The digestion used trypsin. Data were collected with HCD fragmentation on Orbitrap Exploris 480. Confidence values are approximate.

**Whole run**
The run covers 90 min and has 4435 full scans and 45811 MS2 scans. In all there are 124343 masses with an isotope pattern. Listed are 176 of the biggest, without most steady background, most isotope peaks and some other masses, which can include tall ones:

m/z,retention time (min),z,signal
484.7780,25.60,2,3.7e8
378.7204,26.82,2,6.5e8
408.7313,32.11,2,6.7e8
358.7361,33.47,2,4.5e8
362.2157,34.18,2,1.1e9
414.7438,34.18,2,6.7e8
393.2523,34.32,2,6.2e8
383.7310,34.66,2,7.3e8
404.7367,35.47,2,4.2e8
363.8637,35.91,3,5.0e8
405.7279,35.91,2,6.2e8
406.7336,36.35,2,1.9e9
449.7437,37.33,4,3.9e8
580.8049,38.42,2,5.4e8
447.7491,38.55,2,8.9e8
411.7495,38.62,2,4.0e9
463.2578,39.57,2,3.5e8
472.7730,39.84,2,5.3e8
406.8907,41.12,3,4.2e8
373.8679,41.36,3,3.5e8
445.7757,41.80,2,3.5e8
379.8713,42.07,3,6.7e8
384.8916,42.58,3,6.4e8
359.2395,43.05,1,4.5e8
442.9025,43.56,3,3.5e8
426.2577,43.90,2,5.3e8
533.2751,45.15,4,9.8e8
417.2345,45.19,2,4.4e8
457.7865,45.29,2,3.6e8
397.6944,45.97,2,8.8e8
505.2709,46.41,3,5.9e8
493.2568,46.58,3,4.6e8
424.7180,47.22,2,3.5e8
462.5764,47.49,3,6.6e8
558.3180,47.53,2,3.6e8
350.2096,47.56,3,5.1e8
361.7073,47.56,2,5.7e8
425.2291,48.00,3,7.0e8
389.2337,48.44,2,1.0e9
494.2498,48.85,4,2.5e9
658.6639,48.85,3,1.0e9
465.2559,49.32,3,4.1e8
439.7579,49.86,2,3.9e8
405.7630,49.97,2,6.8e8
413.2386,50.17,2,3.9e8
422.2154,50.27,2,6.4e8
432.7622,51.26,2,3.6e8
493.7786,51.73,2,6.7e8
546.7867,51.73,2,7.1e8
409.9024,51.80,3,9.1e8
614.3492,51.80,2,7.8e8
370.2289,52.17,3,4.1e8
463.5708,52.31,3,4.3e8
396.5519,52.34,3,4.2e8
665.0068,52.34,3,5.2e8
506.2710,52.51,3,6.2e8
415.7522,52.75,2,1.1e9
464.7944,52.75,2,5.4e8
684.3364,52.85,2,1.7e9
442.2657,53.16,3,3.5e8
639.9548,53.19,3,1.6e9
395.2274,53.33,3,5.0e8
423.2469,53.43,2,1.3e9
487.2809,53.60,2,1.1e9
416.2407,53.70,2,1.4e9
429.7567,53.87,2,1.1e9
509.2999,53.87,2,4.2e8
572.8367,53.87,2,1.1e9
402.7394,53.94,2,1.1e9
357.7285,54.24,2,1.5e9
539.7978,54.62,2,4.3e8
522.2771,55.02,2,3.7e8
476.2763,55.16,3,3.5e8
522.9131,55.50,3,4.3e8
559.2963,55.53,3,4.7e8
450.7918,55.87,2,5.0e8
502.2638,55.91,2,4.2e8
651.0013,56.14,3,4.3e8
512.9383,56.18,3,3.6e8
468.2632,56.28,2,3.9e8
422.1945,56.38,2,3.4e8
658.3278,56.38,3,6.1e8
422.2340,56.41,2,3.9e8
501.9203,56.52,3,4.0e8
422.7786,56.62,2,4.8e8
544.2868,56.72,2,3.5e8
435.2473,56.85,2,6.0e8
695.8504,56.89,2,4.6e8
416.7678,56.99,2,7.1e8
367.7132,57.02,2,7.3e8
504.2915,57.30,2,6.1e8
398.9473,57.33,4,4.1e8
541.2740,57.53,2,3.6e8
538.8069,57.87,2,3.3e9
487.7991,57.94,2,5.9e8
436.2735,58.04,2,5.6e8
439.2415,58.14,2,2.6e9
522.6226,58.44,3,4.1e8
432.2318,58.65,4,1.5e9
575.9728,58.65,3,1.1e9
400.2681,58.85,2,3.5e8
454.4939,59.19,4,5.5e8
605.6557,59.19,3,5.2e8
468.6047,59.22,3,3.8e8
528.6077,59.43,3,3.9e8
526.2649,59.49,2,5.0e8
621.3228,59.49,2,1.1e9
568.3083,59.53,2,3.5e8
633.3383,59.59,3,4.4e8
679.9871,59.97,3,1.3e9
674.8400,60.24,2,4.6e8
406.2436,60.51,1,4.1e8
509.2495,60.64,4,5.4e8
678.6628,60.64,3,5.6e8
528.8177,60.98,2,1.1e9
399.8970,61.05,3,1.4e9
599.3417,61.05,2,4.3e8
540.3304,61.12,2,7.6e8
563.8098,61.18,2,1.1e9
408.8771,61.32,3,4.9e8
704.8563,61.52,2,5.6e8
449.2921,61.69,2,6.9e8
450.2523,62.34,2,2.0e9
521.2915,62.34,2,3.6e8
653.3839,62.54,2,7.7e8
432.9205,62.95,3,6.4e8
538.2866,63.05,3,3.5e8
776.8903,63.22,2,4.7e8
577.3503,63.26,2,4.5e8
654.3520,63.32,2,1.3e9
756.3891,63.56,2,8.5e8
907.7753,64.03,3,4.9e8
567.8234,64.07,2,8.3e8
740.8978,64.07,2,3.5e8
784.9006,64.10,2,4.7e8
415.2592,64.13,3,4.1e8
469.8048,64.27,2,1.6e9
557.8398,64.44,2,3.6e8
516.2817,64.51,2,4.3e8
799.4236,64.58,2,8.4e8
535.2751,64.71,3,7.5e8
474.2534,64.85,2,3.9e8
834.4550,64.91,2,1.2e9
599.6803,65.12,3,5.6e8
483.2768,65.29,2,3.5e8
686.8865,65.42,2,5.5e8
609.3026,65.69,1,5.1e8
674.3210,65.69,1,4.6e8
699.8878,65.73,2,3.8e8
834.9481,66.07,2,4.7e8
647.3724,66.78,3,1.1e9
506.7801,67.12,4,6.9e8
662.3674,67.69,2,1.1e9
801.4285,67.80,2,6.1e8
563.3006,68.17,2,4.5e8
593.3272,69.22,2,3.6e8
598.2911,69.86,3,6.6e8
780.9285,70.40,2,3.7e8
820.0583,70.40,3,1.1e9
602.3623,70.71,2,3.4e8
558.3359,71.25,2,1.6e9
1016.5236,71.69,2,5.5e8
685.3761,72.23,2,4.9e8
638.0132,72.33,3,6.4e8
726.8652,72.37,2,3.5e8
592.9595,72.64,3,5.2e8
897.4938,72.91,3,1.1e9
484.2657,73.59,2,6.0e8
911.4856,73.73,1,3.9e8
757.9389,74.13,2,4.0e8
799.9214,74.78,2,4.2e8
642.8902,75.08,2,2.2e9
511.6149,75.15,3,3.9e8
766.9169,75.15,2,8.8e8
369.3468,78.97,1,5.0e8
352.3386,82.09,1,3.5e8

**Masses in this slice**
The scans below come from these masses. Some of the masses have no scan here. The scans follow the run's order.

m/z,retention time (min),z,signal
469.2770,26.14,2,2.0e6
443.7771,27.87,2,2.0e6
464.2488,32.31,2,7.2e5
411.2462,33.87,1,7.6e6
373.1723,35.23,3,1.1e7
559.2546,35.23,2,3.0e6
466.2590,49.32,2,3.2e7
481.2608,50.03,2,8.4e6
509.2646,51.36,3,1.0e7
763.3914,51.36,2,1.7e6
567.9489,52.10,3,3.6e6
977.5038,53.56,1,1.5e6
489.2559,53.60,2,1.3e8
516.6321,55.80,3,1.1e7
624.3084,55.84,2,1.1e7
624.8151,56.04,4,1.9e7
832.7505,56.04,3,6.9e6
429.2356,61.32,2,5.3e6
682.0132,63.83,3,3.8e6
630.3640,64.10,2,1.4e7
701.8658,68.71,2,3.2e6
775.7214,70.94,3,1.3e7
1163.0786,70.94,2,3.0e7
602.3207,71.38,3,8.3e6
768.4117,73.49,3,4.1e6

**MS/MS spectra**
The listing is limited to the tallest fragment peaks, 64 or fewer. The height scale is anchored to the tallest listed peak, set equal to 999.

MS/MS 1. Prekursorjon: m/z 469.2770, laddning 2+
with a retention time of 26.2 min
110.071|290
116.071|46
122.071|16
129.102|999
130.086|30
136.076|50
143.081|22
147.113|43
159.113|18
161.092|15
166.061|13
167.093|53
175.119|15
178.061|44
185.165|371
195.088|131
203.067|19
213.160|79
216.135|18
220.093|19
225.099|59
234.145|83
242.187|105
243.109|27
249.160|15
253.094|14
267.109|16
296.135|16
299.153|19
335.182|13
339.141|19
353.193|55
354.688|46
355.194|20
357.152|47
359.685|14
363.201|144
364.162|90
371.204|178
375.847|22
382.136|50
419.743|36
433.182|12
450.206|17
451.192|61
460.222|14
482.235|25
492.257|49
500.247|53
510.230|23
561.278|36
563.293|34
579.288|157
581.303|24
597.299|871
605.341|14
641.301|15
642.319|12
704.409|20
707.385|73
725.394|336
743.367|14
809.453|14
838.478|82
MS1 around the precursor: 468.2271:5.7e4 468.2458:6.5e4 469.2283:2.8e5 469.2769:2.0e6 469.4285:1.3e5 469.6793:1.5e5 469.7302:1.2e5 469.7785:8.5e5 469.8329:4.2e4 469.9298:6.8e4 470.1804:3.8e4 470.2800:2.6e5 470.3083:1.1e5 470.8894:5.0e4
Peptide call: VLKPEHSK
Confidence: 99%
Peak identities: imm. H (110.071); y1-H2O (129.102); y1-NH3 (130.086); y1 (147.113); a2 (185.165); b2 (213.160); y2-H2O (216.135); HS internal (225.099); y2 (234.145); LK internal (242.187); EH internal (267.109); y5 2+ (299.153); y3-H2O (353.193); y6-NH3 2+ (354.688); y6 2+ (363.201); PEH internal (364.162); y3 (371.204); y7 2+ (419.743); PEHS internal (451.192); y4-H2O (482.235); KPEH internal (492.257); y4 (500.247); y5-H2O (579.288); y5 (597.299); b6 (704.409); y6-H2O (707.385); y6 (725.394); y7 (838.478)

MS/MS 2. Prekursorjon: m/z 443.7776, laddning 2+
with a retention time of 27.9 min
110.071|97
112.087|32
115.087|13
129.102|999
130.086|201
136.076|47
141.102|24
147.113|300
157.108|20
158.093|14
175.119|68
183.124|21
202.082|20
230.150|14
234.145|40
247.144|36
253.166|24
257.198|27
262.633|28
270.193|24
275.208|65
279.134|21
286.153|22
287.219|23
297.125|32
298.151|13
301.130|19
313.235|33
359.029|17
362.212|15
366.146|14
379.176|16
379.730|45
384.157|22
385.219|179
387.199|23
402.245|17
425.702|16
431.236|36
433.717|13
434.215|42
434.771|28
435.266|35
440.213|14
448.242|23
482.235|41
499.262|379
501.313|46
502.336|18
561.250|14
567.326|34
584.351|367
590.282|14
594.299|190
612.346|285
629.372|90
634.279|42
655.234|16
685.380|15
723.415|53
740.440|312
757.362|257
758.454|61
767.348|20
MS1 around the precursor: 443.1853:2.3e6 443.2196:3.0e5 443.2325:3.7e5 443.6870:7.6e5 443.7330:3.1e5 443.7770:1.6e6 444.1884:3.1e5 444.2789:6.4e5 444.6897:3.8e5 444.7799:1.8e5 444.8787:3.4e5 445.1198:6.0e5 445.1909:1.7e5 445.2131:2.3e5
Peptide call: RIDNIKK
Confidence: 98%
Peak identities: imm. R-NH3 (112.087); y1-H2O (129.102); y1-NH3 (130.086); y1 (147.113); b2-NH3 (253.166); y2-H2O (257.198); b2 (270.193); y2 (275.208); b6-NH3 2+ (362.212); b3 (385.219); parent-H2O 2+ (434.771); parent-NH3 2+ (435.266); b4-NH3 (482.235); b4 (499.262); y4 (502.336); a5 (584.351); b5 (612.346); b6-NH3 (723.415); b6 (740.440)

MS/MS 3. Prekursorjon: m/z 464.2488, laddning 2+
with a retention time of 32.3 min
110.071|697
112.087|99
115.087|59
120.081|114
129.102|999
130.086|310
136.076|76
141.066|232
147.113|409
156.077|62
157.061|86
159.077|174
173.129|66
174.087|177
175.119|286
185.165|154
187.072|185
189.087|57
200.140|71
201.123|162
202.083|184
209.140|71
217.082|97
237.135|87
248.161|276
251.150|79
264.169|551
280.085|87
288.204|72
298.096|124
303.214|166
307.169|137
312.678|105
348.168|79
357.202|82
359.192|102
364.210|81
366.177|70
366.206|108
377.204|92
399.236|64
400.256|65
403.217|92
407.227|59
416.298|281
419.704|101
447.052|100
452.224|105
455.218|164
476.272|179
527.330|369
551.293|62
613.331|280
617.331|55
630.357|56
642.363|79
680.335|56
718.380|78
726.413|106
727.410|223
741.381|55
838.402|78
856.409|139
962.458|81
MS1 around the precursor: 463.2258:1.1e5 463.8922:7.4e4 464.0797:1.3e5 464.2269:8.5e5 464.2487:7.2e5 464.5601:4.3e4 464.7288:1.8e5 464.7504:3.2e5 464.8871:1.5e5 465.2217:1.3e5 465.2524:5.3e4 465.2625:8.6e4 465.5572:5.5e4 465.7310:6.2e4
Peptide call: NSLHVETK
Confidence: 99%
Peak identities: imm. H (110.071); y1-H2O (129.102); y1-NH3 (130.086); y1 (147.113); a2 (174.087); b2 (202.083); y2 (248.161); y5 2+ (307.169); HVE-H2O internal (348.168); y3-H2O (359.192); HVE internal (366.177); y3 (377.204); y7 2+ (407.227); b4 (452.224); y4 (476.272); b5 (551.293); y5 (613.331); b6 (680.335); y6 (726.413)

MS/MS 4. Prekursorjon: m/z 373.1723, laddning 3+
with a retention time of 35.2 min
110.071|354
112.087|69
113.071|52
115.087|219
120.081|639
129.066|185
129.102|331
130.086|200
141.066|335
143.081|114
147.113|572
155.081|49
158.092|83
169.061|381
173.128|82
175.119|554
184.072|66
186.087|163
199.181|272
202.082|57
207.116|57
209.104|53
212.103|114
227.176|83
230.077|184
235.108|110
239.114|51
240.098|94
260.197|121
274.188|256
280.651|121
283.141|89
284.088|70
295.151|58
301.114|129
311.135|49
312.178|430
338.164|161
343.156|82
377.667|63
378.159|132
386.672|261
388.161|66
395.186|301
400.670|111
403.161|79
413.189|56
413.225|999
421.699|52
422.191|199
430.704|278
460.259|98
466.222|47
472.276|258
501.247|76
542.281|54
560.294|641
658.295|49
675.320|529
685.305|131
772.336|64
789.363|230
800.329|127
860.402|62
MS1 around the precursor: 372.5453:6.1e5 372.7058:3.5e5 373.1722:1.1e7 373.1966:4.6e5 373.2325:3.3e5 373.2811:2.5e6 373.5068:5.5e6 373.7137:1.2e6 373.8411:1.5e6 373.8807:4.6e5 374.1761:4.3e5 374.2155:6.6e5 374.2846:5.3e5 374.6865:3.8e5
Peptide call: EGAANDFTHR
Confidence: 99%
Peak identities: imm. H (110.071); imm. R-NH3 (112.087); AA-CO internal (115.087); imm. F (120.081); GA internal (129.066); AA internal (143.081); y1-NH3 (158.092); b2-H2O (169.061); y1 (175.119); AN internal (186.087); ND-CO internal (202.082); y3 2+ (207.116); ND internal (230.077); TH internal (239.114); b3-H2O (240.098); y4 2+ (280.651); y2-NH3 (295.151); AND internal (301.114); b4-H2O (311.135); y2 (312.178); y5 2+ (338.164); y6-NH3 2+ (386.672); y6 2+ (395.186); y3 (413.225); y7-H2O 2+ (421.699); y7-NH3 2+ (422.191); y7 2+ (430.704); y8 2+ (466.222); y4-H2O (542.281); y4 (560.294); y5-NH3 (658.295); y5 (675.320); y6-NH3 (772.336); y6 (789.363); y7 (860.402)

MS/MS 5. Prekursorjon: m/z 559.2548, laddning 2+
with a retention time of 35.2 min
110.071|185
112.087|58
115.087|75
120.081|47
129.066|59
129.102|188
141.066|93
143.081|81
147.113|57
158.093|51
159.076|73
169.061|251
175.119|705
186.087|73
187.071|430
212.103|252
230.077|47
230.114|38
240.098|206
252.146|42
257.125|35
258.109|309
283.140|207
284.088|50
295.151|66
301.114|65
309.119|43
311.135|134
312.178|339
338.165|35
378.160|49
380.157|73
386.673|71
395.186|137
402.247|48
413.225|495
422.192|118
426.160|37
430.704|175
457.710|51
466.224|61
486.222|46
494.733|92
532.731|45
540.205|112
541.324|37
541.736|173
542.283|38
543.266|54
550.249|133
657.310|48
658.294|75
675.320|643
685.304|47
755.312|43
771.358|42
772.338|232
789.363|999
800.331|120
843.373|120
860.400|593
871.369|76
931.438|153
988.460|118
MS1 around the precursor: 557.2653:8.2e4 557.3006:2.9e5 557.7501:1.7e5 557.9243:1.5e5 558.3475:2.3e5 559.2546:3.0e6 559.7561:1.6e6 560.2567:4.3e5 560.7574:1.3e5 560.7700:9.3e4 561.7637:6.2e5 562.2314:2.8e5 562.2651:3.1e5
The same neutral mass as scan 4, in a different charge state and at about the same time. Shared peaks include scan 4's y3, y5, y5 2+, y6, y6 2+, y7, y7 2+ and y8 2+.
Peptide call: EGAANDFTHR
Confidence: 99%
Peak identities: imm. H (110.071); imm. R-NH3 (112.087); AA-CO internal (115.087); imm. F (120.081); GA internal (129.066); AA internal (143.081); y1-NH3 (158.093); a2 (159.076); b2-H2O (169.061); y1 (175.119); AN internal (186.087); b2 (187.071); ND internal (230.077); a3 (230.114); b3-H2O (240.098); AAN internal (257.125); b3 (258.109); y2-NH3 (295.151); AND internal (301.114); b4-H2O (311.135); y2 (312.178); y5 2+ (338.165); y6-NH3 2+ (386.673); y6 2+ (395.186); y3 (413.225); y7-NH3 2+ (422.192); b5-NH3 (426.160); y7 2+ (430.704); y8-NH3 2+ (457.710); y8 2+ (466.224); y9-NH3 2+ (486.222); y9 2+ (494.733); b6-H2O (540.205); y4-H2O (542.283); y4-NH3 (543.266); parent-H2O 2+ (550.249); y5-H2O (657.310); y5-NH3 (658.294); y5 (675.320); y6-H2O (771.358); y6-NH3 (772.338); y6 (789.363); y7-NH3 (843.373); y7 (860.400); y8 (931.438); y9 (988.460)

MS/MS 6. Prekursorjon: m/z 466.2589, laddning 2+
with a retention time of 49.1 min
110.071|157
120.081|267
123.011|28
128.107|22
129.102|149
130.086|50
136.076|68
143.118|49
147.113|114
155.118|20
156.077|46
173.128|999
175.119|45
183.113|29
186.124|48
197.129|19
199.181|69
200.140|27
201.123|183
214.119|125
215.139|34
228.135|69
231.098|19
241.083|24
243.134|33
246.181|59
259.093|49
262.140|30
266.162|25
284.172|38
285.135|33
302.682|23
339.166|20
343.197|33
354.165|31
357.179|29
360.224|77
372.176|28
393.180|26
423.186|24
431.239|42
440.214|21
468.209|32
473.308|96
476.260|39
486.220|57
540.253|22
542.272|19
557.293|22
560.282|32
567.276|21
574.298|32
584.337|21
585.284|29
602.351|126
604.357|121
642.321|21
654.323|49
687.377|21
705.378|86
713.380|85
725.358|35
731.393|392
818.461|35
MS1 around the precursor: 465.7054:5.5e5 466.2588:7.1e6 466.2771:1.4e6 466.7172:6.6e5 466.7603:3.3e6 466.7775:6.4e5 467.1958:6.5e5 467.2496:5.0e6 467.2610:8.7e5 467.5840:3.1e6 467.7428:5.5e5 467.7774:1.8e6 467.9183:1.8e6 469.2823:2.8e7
Peptide call: SLEELNVK
Confidence: 99%
Peak identities: y1-H2O (129.102); y1-NH3 (130.086); y1 (147.113); a2 (173.128); b2-H2O (183.113); NV-CO internal (186.124); LN-CO internal (200.140); b2 (201.123); NV internal (214.119); LE-CO internal (215.139); LN internal (228.135); EE-CO internal (231.098); EE-H2O internal (241.083); LE internal (243.134); y2 (246.181); EE internal (259.093); ELN-H2O internal (339.166); y3-NH3 (343.197); LEE-H2O internal (354.165); ELN internal (357.179); y3 (360.224); LEE internal (372.176); y4 (473.308); EELN internal (486.220); y5-H2O (584.337); y5 (602.351); y6-H2O (713.380); y6 (731.393)

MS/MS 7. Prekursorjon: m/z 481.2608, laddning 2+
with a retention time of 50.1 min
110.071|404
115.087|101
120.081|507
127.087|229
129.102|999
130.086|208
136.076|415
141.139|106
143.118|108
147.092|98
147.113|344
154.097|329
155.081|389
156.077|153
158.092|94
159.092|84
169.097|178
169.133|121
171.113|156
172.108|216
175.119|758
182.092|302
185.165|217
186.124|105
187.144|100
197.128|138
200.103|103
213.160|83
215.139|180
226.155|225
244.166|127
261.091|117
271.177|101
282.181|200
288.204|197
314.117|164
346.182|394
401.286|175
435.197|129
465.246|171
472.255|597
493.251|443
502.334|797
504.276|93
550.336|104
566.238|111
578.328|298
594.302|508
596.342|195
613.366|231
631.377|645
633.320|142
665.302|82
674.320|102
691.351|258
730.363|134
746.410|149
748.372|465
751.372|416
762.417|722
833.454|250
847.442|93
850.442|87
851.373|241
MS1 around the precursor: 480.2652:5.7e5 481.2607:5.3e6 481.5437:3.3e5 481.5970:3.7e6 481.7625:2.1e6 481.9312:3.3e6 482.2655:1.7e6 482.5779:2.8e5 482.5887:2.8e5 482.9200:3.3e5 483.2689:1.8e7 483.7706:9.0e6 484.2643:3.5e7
Peptide call: QAMETIIR
Confidence: 99%
Peak identities: y1-NH3 (158.092); a2 (172.108); y1 (175.119); b2-H2O (182.092); b2 (200.103); y2-NH3 (271.177); y2 (288.204); b3-NH3 (314.117); y3 (401.286); parent-H2O 2+ (472.255); y4 (502.334); y5-H2O (613.366); y5 (631.377); b6 (674.320); y6 (762.417); y7 (833.454)

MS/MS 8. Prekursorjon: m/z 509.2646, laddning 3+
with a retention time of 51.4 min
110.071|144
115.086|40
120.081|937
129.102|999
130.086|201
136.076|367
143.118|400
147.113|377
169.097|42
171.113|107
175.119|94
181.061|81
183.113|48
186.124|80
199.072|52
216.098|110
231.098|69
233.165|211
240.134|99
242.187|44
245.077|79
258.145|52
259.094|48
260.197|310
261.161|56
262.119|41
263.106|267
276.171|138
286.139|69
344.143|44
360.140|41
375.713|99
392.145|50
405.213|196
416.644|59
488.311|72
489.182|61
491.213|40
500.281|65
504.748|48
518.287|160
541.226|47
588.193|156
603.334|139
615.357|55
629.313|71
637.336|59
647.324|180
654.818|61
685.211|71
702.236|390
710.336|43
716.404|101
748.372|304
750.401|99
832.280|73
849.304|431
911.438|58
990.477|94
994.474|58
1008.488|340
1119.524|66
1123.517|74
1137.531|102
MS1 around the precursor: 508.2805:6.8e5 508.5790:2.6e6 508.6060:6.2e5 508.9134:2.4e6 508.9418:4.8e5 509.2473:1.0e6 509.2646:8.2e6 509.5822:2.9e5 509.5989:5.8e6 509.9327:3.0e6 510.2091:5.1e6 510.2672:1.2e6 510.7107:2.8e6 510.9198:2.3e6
Peptide call: LFKEPYTEEELK
Confidence: 99%
Peak identities: imm. F (120.081); y1-H2O (129.102); y1-NH3 (130.086); imm. Y (136.076); y1 (147.113); b3-H2O 2+ (186.124); TE internal (231.098); a2 (233.165); KE-H2O internal (240.134); y2-H2O (242.187); KE internal (258.145); EE internal (259.094); y2 (260.197); b2 (261.161); FK internal (276.171); TEE internal (360.140); FKE internal (405.213); TEEE internal (489.182); EPYT internal (491.213); b4-H2O (500.281); b8 2+ (504.748); b4 (518.287); b5 (615.357); y5-H2O (629.313); y5 (647.324); y6 (748.372); y7 (911.438); b8-H2O (990.477); b8 (1008.488); b9-H2O (1119.524); b9 (1137.531)
Probably mixed in: SQGKEDEFDEVLK (3+, m/z 508.58): b2 (216.098); y4 (488.311); y5 (603.334); y6 (750.401); y8 (994.474); y9 (1123.517)

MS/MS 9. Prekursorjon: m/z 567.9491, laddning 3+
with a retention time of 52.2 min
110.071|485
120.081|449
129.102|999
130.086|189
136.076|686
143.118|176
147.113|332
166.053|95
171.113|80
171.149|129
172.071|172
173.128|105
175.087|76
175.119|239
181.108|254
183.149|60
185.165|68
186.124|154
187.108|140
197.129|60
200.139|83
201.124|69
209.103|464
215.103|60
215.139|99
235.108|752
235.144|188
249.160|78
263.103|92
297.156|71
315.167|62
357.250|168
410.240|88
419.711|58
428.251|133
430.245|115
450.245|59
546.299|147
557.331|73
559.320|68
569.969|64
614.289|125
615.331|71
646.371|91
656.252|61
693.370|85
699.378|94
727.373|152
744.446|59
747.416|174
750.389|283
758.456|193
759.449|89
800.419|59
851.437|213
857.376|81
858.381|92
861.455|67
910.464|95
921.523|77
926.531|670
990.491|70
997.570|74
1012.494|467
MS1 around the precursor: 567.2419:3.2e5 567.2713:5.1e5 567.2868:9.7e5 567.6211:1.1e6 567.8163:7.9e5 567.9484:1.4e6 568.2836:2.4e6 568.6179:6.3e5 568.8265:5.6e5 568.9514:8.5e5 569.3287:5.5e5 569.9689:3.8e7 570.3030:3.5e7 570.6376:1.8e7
Peptide call: DFEGKIPDNEAEPIK
Confidence: 90%
Peak identities: imm. F (120.081); y1-H2O (129.102); y1-NH3 (130.086); y1 (147.113); a2 (235.108); b2 (263.103); EGK-H2O internal (297.156); EGK internal (315.167); y3 (357.250); EGKI internal (428.251); y5 (557.331); PDNEAE internal (656.252); y7 (800.419); y9 (1012.494)

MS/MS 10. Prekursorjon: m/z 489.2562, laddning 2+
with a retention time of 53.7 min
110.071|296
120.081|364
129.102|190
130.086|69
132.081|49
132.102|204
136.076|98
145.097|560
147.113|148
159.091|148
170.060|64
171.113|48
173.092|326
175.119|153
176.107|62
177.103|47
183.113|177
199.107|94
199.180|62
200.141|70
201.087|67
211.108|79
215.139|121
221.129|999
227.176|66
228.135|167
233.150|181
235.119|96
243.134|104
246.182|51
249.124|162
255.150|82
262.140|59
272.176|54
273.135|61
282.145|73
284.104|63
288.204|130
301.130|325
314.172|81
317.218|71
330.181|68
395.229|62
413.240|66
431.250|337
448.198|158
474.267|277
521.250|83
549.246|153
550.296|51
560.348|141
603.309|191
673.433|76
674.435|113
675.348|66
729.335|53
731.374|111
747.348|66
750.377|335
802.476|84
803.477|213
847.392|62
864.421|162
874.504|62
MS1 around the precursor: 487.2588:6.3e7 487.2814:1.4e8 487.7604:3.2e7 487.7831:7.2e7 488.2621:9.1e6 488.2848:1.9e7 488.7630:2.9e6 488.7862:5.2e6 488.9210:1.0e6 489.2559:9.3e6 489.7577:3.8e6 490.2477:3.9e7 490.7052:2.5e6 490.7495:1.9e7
Peptide call: LNFEGEIR
Confidence: 99%
Peak identities: imm. F (120.081); y1 (175.119); a2 (200.141); b2-NH3 (211.108); b2 (228.135); y2 (288.204); y4 (474.267); y5 (603.309); y6 (750.377); y7-NH3 (847.392); y7 (864.421)

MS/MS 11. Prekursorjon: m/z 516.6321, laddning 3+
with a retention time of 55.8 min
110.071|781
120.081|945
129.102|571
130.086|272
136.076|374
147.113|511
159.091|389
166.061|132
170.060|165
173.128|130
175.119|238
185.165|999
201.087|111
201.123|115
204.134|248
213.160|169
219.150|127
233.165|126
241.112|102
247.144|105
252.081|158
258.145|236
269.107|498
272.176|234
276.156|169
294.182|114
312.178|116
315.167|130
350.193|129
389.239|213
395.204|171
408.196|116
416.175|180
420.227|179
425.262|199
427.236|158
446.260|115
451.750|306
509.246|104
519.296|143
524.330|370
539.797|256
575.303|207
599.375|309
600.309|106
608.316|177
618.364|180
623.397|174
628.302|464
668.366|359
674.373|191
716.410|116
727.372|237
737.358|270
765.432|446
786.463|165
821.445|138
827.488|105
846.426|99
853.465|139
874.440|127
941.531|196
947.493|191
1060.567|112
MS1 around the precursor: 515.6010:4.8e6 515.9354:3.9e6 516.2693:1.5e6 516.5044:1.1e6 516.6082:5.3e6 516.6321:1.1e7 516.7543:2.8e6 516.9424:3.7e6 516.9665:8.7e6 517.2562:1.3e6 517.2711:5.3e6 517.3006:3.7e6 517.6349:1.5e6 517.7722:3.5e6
Peptide call: VISGLHNVEPILEK
Confidence: 99%
Peak identities: imm. H (110.071); y1-H2O (129.102); y1-NH3 (130.086); y1 (147.113); a2 (185.165); b2 (213.160); y2-H2O (258.145); y2 (276.156); y3 (389.239); SGLH internal (395.204); y9 2+ (539.797); y5 (599.375); y12 2+ (668.366); y7 (827.488); y8 (941.531)

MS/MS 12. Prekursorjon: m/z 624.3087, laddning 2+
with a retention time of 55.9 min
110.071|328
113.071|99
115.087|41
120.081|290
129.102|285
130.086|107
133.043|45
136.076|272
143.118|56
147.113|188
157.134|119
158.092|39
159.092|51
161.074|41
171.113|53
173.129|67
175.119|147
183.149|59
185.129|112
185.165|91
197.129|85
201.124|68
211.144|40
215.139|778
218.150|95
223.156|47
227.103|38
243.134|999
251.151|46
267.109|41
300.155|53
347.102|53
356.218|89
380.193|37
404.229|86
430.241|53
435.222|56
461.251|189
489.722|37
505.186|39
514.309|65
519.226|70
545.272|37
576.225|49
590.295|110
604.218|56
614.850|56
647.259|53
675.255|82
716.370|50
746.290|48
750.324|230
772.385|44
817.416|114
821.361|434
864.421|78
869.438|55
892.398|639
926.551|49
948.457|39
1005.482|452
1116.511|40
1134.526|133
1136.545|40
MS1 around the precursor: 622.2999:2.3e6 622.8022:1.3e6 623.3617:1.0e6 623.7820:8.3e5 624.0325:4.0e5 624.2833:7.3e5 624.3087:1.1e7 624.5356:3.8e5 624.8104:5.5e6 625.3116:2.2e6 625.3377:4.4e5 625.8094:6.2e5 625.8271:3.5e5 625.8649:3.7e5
Peptide call: IEIAAC(cam)EGWAK
Confidence: 99%
Peak identities: y1-H2O (129.102); y1-NH3 (130.086); imm. C(cam) (133.043); y1 (147.113); IA-CO internal (157.134); imm. W (159.092); IA internal (185.129); y2-NH3 (201.124); a2 (215.139); y2 (218.150); b2 (243.134); C(cam)EG internal (347.102); b3 (356.218); y3 (404.229); y4 (461.251); y5 (590.295); y6 (750.324); y7 (821.361); y8 (892.398); y9 (1005.482); y10-H2O (1116.511); y10 (1134.526)

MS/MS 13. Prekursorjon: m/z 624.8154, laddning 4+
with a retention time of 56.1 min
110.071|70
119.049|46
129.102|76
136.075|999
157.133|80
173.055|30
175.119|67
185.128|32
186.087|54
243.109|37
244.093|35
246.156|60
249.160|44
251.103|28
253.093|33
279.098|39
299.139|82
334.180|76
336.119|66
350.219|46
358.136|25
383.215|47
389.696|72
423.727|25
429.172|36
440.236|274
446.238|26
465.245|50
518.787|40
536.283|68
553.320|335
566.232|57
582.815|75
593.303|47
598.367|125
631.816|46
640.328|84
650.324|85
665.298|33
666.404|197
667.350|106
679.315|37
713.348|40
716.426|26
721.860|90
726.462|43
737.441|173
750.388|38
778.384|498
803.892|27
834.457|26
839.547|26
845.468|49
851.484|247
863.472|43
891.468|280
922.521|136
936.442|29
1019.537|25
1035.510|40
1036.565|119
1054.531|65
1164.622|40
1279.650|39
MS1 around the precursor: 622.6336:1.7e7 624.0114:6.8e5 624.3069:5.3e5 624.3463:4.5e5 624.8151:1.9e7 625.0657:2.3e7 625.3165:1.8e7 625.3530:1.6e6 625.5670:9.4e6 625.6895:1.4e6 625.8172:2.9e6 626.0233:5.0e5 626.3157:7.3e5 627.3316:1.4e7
Peptide call: IVHDAGGQLYYDGANANAILGHAR
Confidence: 99%
Peak identities: imm. H (110.071); imm. Y (136.075); AI-CO internal (157.133); DG internal (173.055); y1 (175.119); AI internal (185.128); GQ internal (186.087); GGQ internal (243.109); DAG internal (244.093); y2 (246.156); YD-CO internal (251.103); HD internal (253.093); YD internal (279.098); YDG internal (336.119); b3 (350.219); DGAN internal (358.136); y3 (383.215); b8 2+ (389.696); y4 (440.236); b9 2+ (446.238); b4 (465.245); y10 2+ (518.787); b5 (536.283); y5 (553.320); y12 2+ (582.815); b6 (593.303); y13-NH3 2+ (631.816); y13 2+ (640.328); b7 (650.324); y6 (666.404); y14-NH3 2+ (713.348); y14 2+ (721.860); y7 (737.441); a8 (750.388); b8 (778.384); y8-NH3 (834.457); y8 (851.484); a9 (863.472); b9 (891.468); y9 (922.521); y10-NH3 (1019.537); y10 (1036.565); b10 (1054.531); y12 (1164.622); y13 (1279.650)

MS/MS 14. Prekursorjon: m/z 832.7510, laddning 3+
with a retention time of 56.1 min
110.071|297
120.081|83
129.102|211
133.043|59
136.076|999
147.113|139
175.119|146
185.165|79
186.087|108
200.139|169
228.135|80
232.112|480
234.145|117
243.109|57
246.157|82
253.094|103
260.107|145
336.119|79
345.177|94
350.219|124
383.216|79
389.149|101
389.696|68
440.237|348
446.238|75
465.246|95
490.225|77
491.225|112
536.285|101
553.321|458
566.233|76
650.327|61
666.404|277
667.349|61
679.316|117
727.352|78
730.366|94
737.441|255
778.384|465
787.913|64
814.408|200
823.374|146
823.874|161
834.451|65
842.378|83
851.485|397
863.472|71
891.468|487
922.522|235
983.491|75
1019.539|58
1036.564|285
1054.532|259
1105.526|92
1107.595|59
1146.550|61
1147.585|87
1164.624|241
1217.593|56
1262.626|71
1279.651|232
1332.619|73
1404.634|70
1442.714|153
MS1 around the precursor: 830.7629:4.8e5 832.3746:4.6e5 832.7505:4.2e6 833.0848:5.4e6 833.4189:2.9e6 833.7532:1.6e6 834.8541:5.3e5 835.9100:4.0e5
Same neutral mass as scan 13, at another charge and at about the same time. The peaks in common include that scan's y5, y6, y7, y8, y9, y10, y12 and y13.
Peptide call: IVHDAGGQLYYDGANANAILGHAR
Confidence: 99%
Peak identities: imm. H (110.071); imm. Y (136.076); y1 (175.119); a2 (185.165); GQ internal (186.087); GGQ internal (243.109); y2 (246.157); HD internal (253.094); YDG internal (336.119); b3 (350.219); y3 (383.216); b8 2+ (389.696); y4 (440.237); b9 2+ (446.238); b4 (465.246); b5 (536.285); y5 (553.321); b7 (650.327); y6 (666.404); y7 (737.441); b8 (778.384); y8-NH3 (834.451); y8 (851.485); a9 (863.472); b9 (891.468); y9 (922.522); y10-NH3 (1019.539); y10 (1036.564); b10 (1054.532); y11 (1107.595); y12 (1164.624); b11 (1217.593); y13-NH3 (1262.626); y13 (1279.651); b12 (1332.619); y14 (1442.714)

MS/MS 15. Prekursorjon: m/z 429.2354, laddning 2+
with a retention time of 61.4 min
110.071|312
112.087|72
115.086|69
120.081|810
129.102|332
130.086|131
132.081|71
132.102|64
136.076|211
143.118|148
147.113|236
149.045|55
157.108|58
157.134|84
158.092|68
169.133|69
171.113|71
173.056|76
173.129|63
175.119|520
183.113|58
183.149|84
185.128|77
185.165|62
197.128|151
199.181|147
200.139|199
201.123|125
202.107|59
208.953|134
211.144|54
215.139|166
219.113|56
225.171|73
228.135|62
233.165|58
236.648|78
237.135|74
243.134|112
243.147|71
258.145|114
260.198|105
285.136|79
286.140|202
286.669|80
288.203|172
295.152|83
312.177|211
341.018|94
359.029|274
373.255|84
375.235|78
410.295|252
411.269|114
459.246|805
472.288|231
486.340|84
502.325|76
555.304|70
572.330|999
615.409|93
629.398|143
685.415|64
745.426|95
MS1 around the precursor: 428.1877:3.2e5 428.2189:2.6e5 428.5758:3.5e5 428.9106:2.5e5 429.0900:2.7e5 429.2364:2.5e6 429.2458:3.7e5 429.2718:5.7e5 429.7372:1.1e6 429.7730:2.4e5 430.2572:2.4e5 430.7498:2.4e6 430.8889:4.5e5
Peptide call: DGIIFHR
Confidence: 98%
Peak identities: imm. H (110.071); imm. R-NH3 (112.087); imm. F (120.081); GI-CO internal (143.118); y1-H2O (157.108); y1-NH3 (158.092); GI internal (171.113); b2 (173.056); y1 (175.119); a3 (258.145); FH internal (285.136); b3 (286.140); y4 2+ (286.669); y2-NH3 (295.152); y2 (312.177); y3 (459.246); y4-NH3 (555.304); y4 (572.330); y5 (685.415)

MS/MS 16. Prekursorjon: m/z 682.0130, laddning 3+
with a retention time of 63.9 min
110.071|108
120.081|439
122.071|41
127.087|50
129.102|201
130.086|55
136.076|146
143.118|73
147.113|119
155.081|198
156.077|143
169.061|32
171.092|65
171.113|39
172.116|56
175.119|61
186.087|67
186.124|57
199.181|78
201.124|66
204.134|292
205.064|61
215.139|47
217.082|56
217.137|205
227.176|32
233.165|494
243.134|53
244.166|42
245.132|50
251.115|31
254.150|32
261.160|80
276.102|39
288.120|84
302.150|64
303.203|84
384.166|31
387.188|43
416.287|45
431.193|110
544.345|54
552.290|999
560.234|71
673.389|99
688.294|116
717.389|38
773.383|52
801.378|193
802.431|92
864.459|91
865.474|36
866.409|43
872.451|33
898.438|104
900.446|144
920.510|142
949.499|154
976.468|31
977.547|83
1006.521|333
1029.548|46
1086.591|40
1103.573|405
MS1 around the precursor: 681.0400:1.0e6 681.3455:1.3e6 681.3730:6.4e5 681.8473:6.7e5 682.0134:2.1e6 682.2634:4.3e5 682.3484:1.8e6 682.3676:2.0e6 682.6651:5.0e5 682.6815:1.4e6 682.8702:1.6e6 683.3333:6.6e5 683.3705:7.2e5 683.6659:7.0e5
Peptide call: MIEEGVLENPHVDAALGLH
Confidence: 25%
Could also be: MLVDASQRHGILDKM(ox)EGK, 15%
The fragments do not clearly separate these candidates.
Peak identities, assuming the first: imm. H (110.071); y1 (156.077); a2 (217.137); b2 (245.132); b5 (560.234); y17 2+ (900.446); y10 (1029.548)

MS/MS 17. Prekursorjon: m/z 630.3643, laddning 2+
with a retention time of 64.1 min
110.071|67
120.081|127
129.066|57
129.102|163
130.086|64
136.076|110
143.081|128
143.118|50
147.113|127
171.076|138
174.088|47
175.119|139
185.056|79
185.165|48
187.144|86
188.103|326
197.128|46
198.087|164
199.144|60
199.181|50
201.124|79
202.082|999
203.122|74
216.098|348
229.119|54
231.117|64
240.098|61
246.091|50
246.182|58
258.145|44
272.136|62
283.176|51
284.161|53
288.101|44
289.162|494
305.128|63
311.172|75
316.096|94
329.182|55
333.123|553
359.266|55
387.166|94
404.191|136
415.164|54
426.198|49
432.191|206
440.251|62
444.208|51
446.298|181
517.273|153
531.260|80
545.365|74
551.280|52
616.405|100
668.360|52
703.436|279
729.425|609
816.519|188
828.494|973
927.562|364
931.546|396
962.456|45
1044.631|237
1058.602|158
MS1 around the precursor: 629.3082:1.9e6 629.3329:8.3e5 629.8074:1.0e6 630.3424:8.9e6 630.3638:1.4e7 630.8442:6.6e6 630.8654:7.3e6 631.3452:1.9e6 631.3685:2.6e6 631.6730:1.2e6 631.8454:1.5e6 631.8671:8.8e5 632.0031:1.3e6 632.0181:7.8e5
Peptide call: NTLDLSAVSLVK
Confidence: 99%
Peak identities: y1-H2O (129.102); y1-NH3 (130.086); y1 (147.113); a2 (188.103); b2-H2O (198.087); b2 (216.098); y2 (246.182); SAV internal (258.145); b3-H2O (311.172); b3 (329.182); y3 (359.266); b4-H2O (426.198); b4 (444.208); y4 (446.298); y5 (545.365); y6 (616.405); y7 (703.436); y8 (816.519); y9 (931.546); y10 (1044.631)

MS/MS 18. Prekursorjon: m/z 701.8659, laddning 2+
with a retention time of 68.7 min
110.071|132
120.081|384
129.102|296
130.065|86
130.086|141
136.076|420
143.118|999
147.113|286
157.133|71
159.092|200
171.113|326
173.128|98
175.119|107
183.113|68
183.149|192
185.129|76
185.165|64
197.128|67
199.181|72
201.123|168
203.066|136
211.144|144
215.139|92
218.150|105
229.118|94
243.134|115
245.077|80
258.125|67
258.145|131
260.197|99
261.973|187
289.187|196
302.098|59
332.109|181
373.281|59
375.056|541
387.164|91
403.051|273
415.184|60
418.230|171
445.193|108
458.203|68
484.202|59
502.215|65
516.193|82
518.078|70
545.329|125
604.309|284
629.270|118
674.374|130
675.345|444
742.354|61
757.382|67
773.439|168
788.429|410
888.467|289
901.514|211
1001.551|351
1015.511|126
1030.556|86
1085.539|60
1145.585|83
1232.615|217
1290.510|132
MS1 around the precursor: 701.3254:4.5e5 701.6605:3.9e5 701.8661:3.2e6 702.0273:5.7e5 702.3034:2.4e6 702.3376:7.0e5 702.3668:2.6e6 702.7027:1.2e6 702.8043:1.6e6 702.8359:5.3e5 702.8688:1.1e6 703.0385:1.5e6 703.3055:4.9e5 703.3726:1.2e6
Peptide call: GISDELLAWEAAK
Confidence: 99%
Peak identities: y1-H2O (129.102); y1-NH3 (130.086); a2 (143.118); y1 (147.113); LA-CO internal (157.133); imm. W (159.092); b2 (171.113); LA internal (185.129); y2-NH3 (201.123); SD internal (203.066); EL-CO internal (215.139); y2 (218.150); EL internal (243.134); DE internal (245.077); AW internal (258.125); b3 (258.145); y3 (289.187); SDE internal (332.109); AWE internal (387.164); y4 (418.230); ISDE internal (445.193); AWEA internal (458.203); b5-H2O (484.202); b5 (502.215); y5 (604.309); y6 (675.345); y7 (788.429); y8 (901.514); y9 (1030.556); y10 (1145.585); y11 (1232.615)

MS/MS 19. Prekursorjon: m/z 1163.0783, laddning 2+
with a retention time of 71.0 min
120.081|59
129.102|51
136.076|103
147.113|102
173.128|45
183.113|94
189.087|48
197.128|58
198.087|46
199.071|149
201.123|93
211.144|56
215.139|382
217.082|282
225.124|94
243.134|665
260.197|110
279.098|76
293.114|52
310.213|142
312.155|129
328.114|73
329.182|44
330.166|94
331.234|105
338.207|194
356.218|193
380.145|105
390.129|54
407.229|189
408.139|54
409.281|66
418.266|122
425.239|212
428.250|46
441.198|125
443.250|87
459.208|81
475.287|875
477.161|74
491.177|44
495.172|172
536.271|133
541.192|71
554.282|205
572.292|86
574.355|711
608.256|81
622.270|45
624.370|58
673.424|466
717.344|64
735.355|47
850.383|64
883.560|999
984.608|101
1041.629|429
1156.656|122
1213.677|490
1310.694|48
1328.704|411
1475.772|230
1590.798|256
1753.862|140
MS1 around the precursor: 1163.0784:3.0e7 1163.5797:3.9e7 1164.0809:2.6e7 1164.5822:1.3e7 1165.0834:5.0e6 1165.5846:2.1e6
Peptide call: ELLSEYDFDGDGTPIVVGSALK
Confidence: 99%
Peak identities: imm. F (120.081); y1-H2O (129.102); imm. Y (136.076); y1 (147.113); LS-CO internal (173.128); LS-H2O internal (183.113); SE-CO internal (189.087); SE-H2O internal (199.071); LS internal (201.123); PI internal (211.144); a2 (215.139); SE internal (217.082); b2-H2O (225.124); b2 (243.134); y2 (260.197); YD internal (279.098); EY internal (293.114); PIV internal (310.213); LSE-H2O internal (312.155); GSAL internal (329.182); LSE internal (330.166); y3 (331.234); b3-H2O (338.207); b3 (356.218); SEY internal (380.145); EYD-H2O internal (390.129); EYD internal (408.139); PIVV internal (409.281); y4 (418.266); b4-H2O (425.239); b4 (443.250); y5 (475.287); SEYD internal (495.172); YDFD internal (541.192); b5-H2O (554.282); b5 (572.292); y6 (574.355); y7 (673.424); b6-H2O (717.344); b6 (735.355); b7 (850.383); y9 (883.560); y10 (984.608); y11 (1041.629); y12 (1156.656); y13 (1213.677); y14-H2O (1310.694); y14 (1328.704); y15 (1475.772); y16 (1590.798); y17 (1753.862)

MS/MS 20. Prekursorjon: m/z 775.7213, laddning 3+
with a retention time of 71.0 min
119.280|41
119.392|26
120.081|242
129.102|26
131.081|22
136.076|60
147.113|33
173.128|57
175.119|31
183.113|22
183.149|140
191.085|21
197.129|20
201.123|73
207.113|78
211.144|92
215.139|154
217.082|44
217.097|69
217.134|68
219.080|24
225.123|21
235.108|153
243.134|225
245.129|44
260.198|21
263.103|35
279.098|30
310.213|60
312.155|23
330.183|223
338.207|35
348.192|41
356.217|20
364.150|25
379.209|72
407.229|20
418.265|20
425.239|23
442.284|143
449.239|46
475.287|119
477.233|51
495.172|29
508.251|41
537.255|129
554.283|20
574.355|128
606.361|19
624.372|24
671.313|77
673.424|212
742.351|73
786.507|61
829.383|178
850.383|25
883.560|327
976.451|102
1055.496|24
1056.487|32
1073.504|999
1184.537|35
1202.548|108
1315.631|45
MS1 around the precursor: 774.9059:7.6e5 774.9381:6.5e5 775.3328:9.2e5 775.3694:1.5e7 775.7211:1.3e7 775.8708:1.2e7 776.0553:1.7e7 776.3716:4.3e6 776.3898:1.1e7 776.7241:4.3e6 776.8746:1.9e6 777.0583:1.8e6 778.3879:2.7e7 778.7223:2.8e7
Same neutral mass as scan 19, in a different charge state and at about the same time. The peaks in common include that scan's b7, y1, y2, y4, y5, y6, y7 and y9.
Peptide call: ELLSEYDFDGDGTPIVVGSALK
Confidence: 99%
Peak identities: imm. F (120.081); y1-H2O (129.102); imm. Y (136.076); y1 (147.113); y4-NH3 2+ (201.123); a2 (215.139); b2-H2O (225.123); b2 (243.134); y2 (260.198); PIV internal (310.213); b3-H2O (338.207); b3 (356.217); y4 (418.265); b4-H2O (425.239); y9 2+ (442.284); y5 (475.287); SEYD internal (495.172); b5-H2O (554.283); y6 (574.355); y7 (673.424); y8 (786.507); b7 (850.383); y9 (883.560)
Probably mixed in: FSLEPFSAYEGFR (2+, m/z 775.37): y1 (175.119); b2 (235.108); b3 (348.192); y3 (379.209); b4 (477.233); y4 (508.251); y5 (671.313); y6 (742.351); y7 (829.383); y8 (976.451); y9 (1073.504); y10 (1202.548); y11 (1315.631)

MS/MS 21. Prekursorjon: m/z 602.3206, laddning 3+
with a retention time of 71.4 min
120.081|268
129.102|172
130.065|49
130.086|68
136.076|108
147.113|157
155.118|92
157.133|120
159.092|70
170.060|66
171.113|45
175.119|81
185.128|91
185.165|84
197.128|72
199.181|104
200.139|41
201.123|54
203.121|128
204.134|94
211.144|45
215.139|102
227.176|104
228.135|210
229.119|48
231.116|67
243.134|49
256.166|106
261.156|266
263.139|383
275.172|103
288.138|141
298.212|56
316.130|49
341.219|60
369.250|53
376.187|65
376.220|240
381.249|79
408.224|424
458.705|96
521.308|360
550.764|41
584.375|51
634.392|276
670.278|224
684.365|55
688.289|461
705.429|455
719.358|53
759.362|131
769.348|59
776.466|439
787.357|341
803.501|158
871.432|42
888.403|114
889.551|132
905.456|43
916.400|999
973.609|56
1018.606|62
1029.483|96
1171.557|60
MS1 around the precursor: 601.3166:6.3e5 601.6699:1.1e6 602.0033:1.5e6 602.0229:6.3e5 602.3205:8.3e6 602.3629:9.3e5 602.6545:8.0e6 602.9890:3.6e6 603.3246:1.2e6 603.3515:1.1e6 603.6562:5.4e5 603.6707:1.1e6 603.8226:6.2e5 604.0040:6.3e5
Peptide call: ERAEDSVEIAAILFGGK
Confidence: 99%
Peak identities: imm. F (120.081); y1-H2O (129.102); y1-NH3 (130.086); y1 (147.113); IA-CO internal (157.133); IA internal (185.128); IL-CO internal (199.181); VE-CO internal (201.123); y2 (204.134); EI-CO internal (215.139); IL internal (227.176); VE internal (229.119); EI internal (243.134); IAA internal (256.166); y3 (261.156); AIL internal (298.212); IAAI internal (369.250); y4 (408.224); b8 2+ (458.705); y5 (521.308); b10 2+ (550.764); y6 (634.392); b6-H2O (670.278); b6 (688.289); y7 (705.429); a7 (759.362); b7-H2O (769.348); y8 (776.466); b7 (787.357); a8 (888.403); y9 (889.551); b8 (916.400); b9 (1029.483); b11 (1171.557)

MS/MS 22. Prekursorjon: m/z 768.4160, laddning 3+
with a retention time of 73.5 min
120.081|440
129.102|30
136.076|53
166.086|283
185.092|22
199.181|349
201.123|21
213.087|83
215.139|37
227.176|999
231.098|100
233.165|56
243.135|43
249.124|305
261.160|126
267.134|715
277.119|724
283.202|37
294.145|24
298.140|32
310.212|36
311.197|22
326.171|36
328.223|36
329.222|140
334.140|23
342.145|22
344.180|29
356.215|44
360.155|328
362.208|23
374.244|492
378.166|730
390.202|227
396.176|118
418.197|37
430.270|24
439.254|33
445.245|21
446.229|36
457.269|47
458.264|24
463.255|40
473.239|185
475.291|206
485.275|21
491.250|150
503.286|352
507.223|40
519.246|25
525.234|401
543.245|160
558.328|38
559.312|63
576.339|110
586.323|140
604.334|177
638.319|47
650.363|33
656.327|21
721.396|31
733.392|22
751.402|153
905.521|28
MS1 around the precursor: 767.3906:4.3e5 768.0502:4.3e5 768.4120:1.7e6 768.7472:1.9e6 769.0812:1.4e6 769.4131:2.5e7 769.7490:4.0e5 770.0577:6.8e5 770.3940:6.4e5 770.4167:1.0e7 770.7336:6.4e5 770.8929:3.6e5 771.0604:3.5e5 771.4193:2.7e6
Peptide call: DTVIIEPTSGNTGIALAFVSAAR
Confidence: 40%
Peak identities: imm. F (120.081); b3-H2O (298.140); y5-H2O (485.275); y5 (503.286); y6 (650.363); y7 (721.396); y9 (905.521)

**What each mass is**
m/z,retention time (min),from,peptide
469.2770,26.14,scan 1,VLKPEHSK
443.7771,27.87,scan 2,RIDNIKK
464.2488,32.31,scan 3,NSLHVETK
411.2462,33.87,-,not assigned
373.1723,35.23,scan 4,EGAANDFTHR
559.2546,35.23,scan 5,EGAANDFTHR
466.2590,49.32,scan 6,SLEELNVK
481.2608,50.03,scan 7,QAMETIIR
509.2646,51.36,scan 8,LFKEPYTEEELK
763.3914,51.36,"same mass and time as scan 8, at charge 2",LFKEPYTEEELK
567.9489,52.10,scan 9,DFEGKIPDNEAEPIK
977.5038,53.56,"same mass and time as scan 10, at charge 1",LNFEGEIR
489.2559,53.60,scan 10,LNFEGEIR
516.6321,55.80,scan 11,VISGLHNVEPILEK
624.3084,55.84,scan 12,IEIAAC(cam)EGWAK
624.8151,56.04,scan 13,IVHDAGGQLYYDGANANAILGHAR
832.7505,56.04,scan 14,IVHDAGGQLYYDGANANAILGHAR
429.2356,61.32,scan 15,DGIIFHR
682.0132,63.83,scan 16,MIEEGVLENPHVDAALGLH (only a guess)
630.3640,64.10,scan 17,NTLDLSAVSLVK
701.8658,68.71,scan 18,GISDELLAWEAAK
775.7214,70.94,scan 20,ELLSEYDFDGDGTPIVVGSALK
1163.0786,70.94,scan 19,ELLSEYDFDGDGTPIVVGSALK
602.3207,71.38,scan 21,ERAEDSVEIAAILFGGK
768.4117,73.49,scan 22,DTVIIEPTSGNTGIALAFVSAAR (only a guess)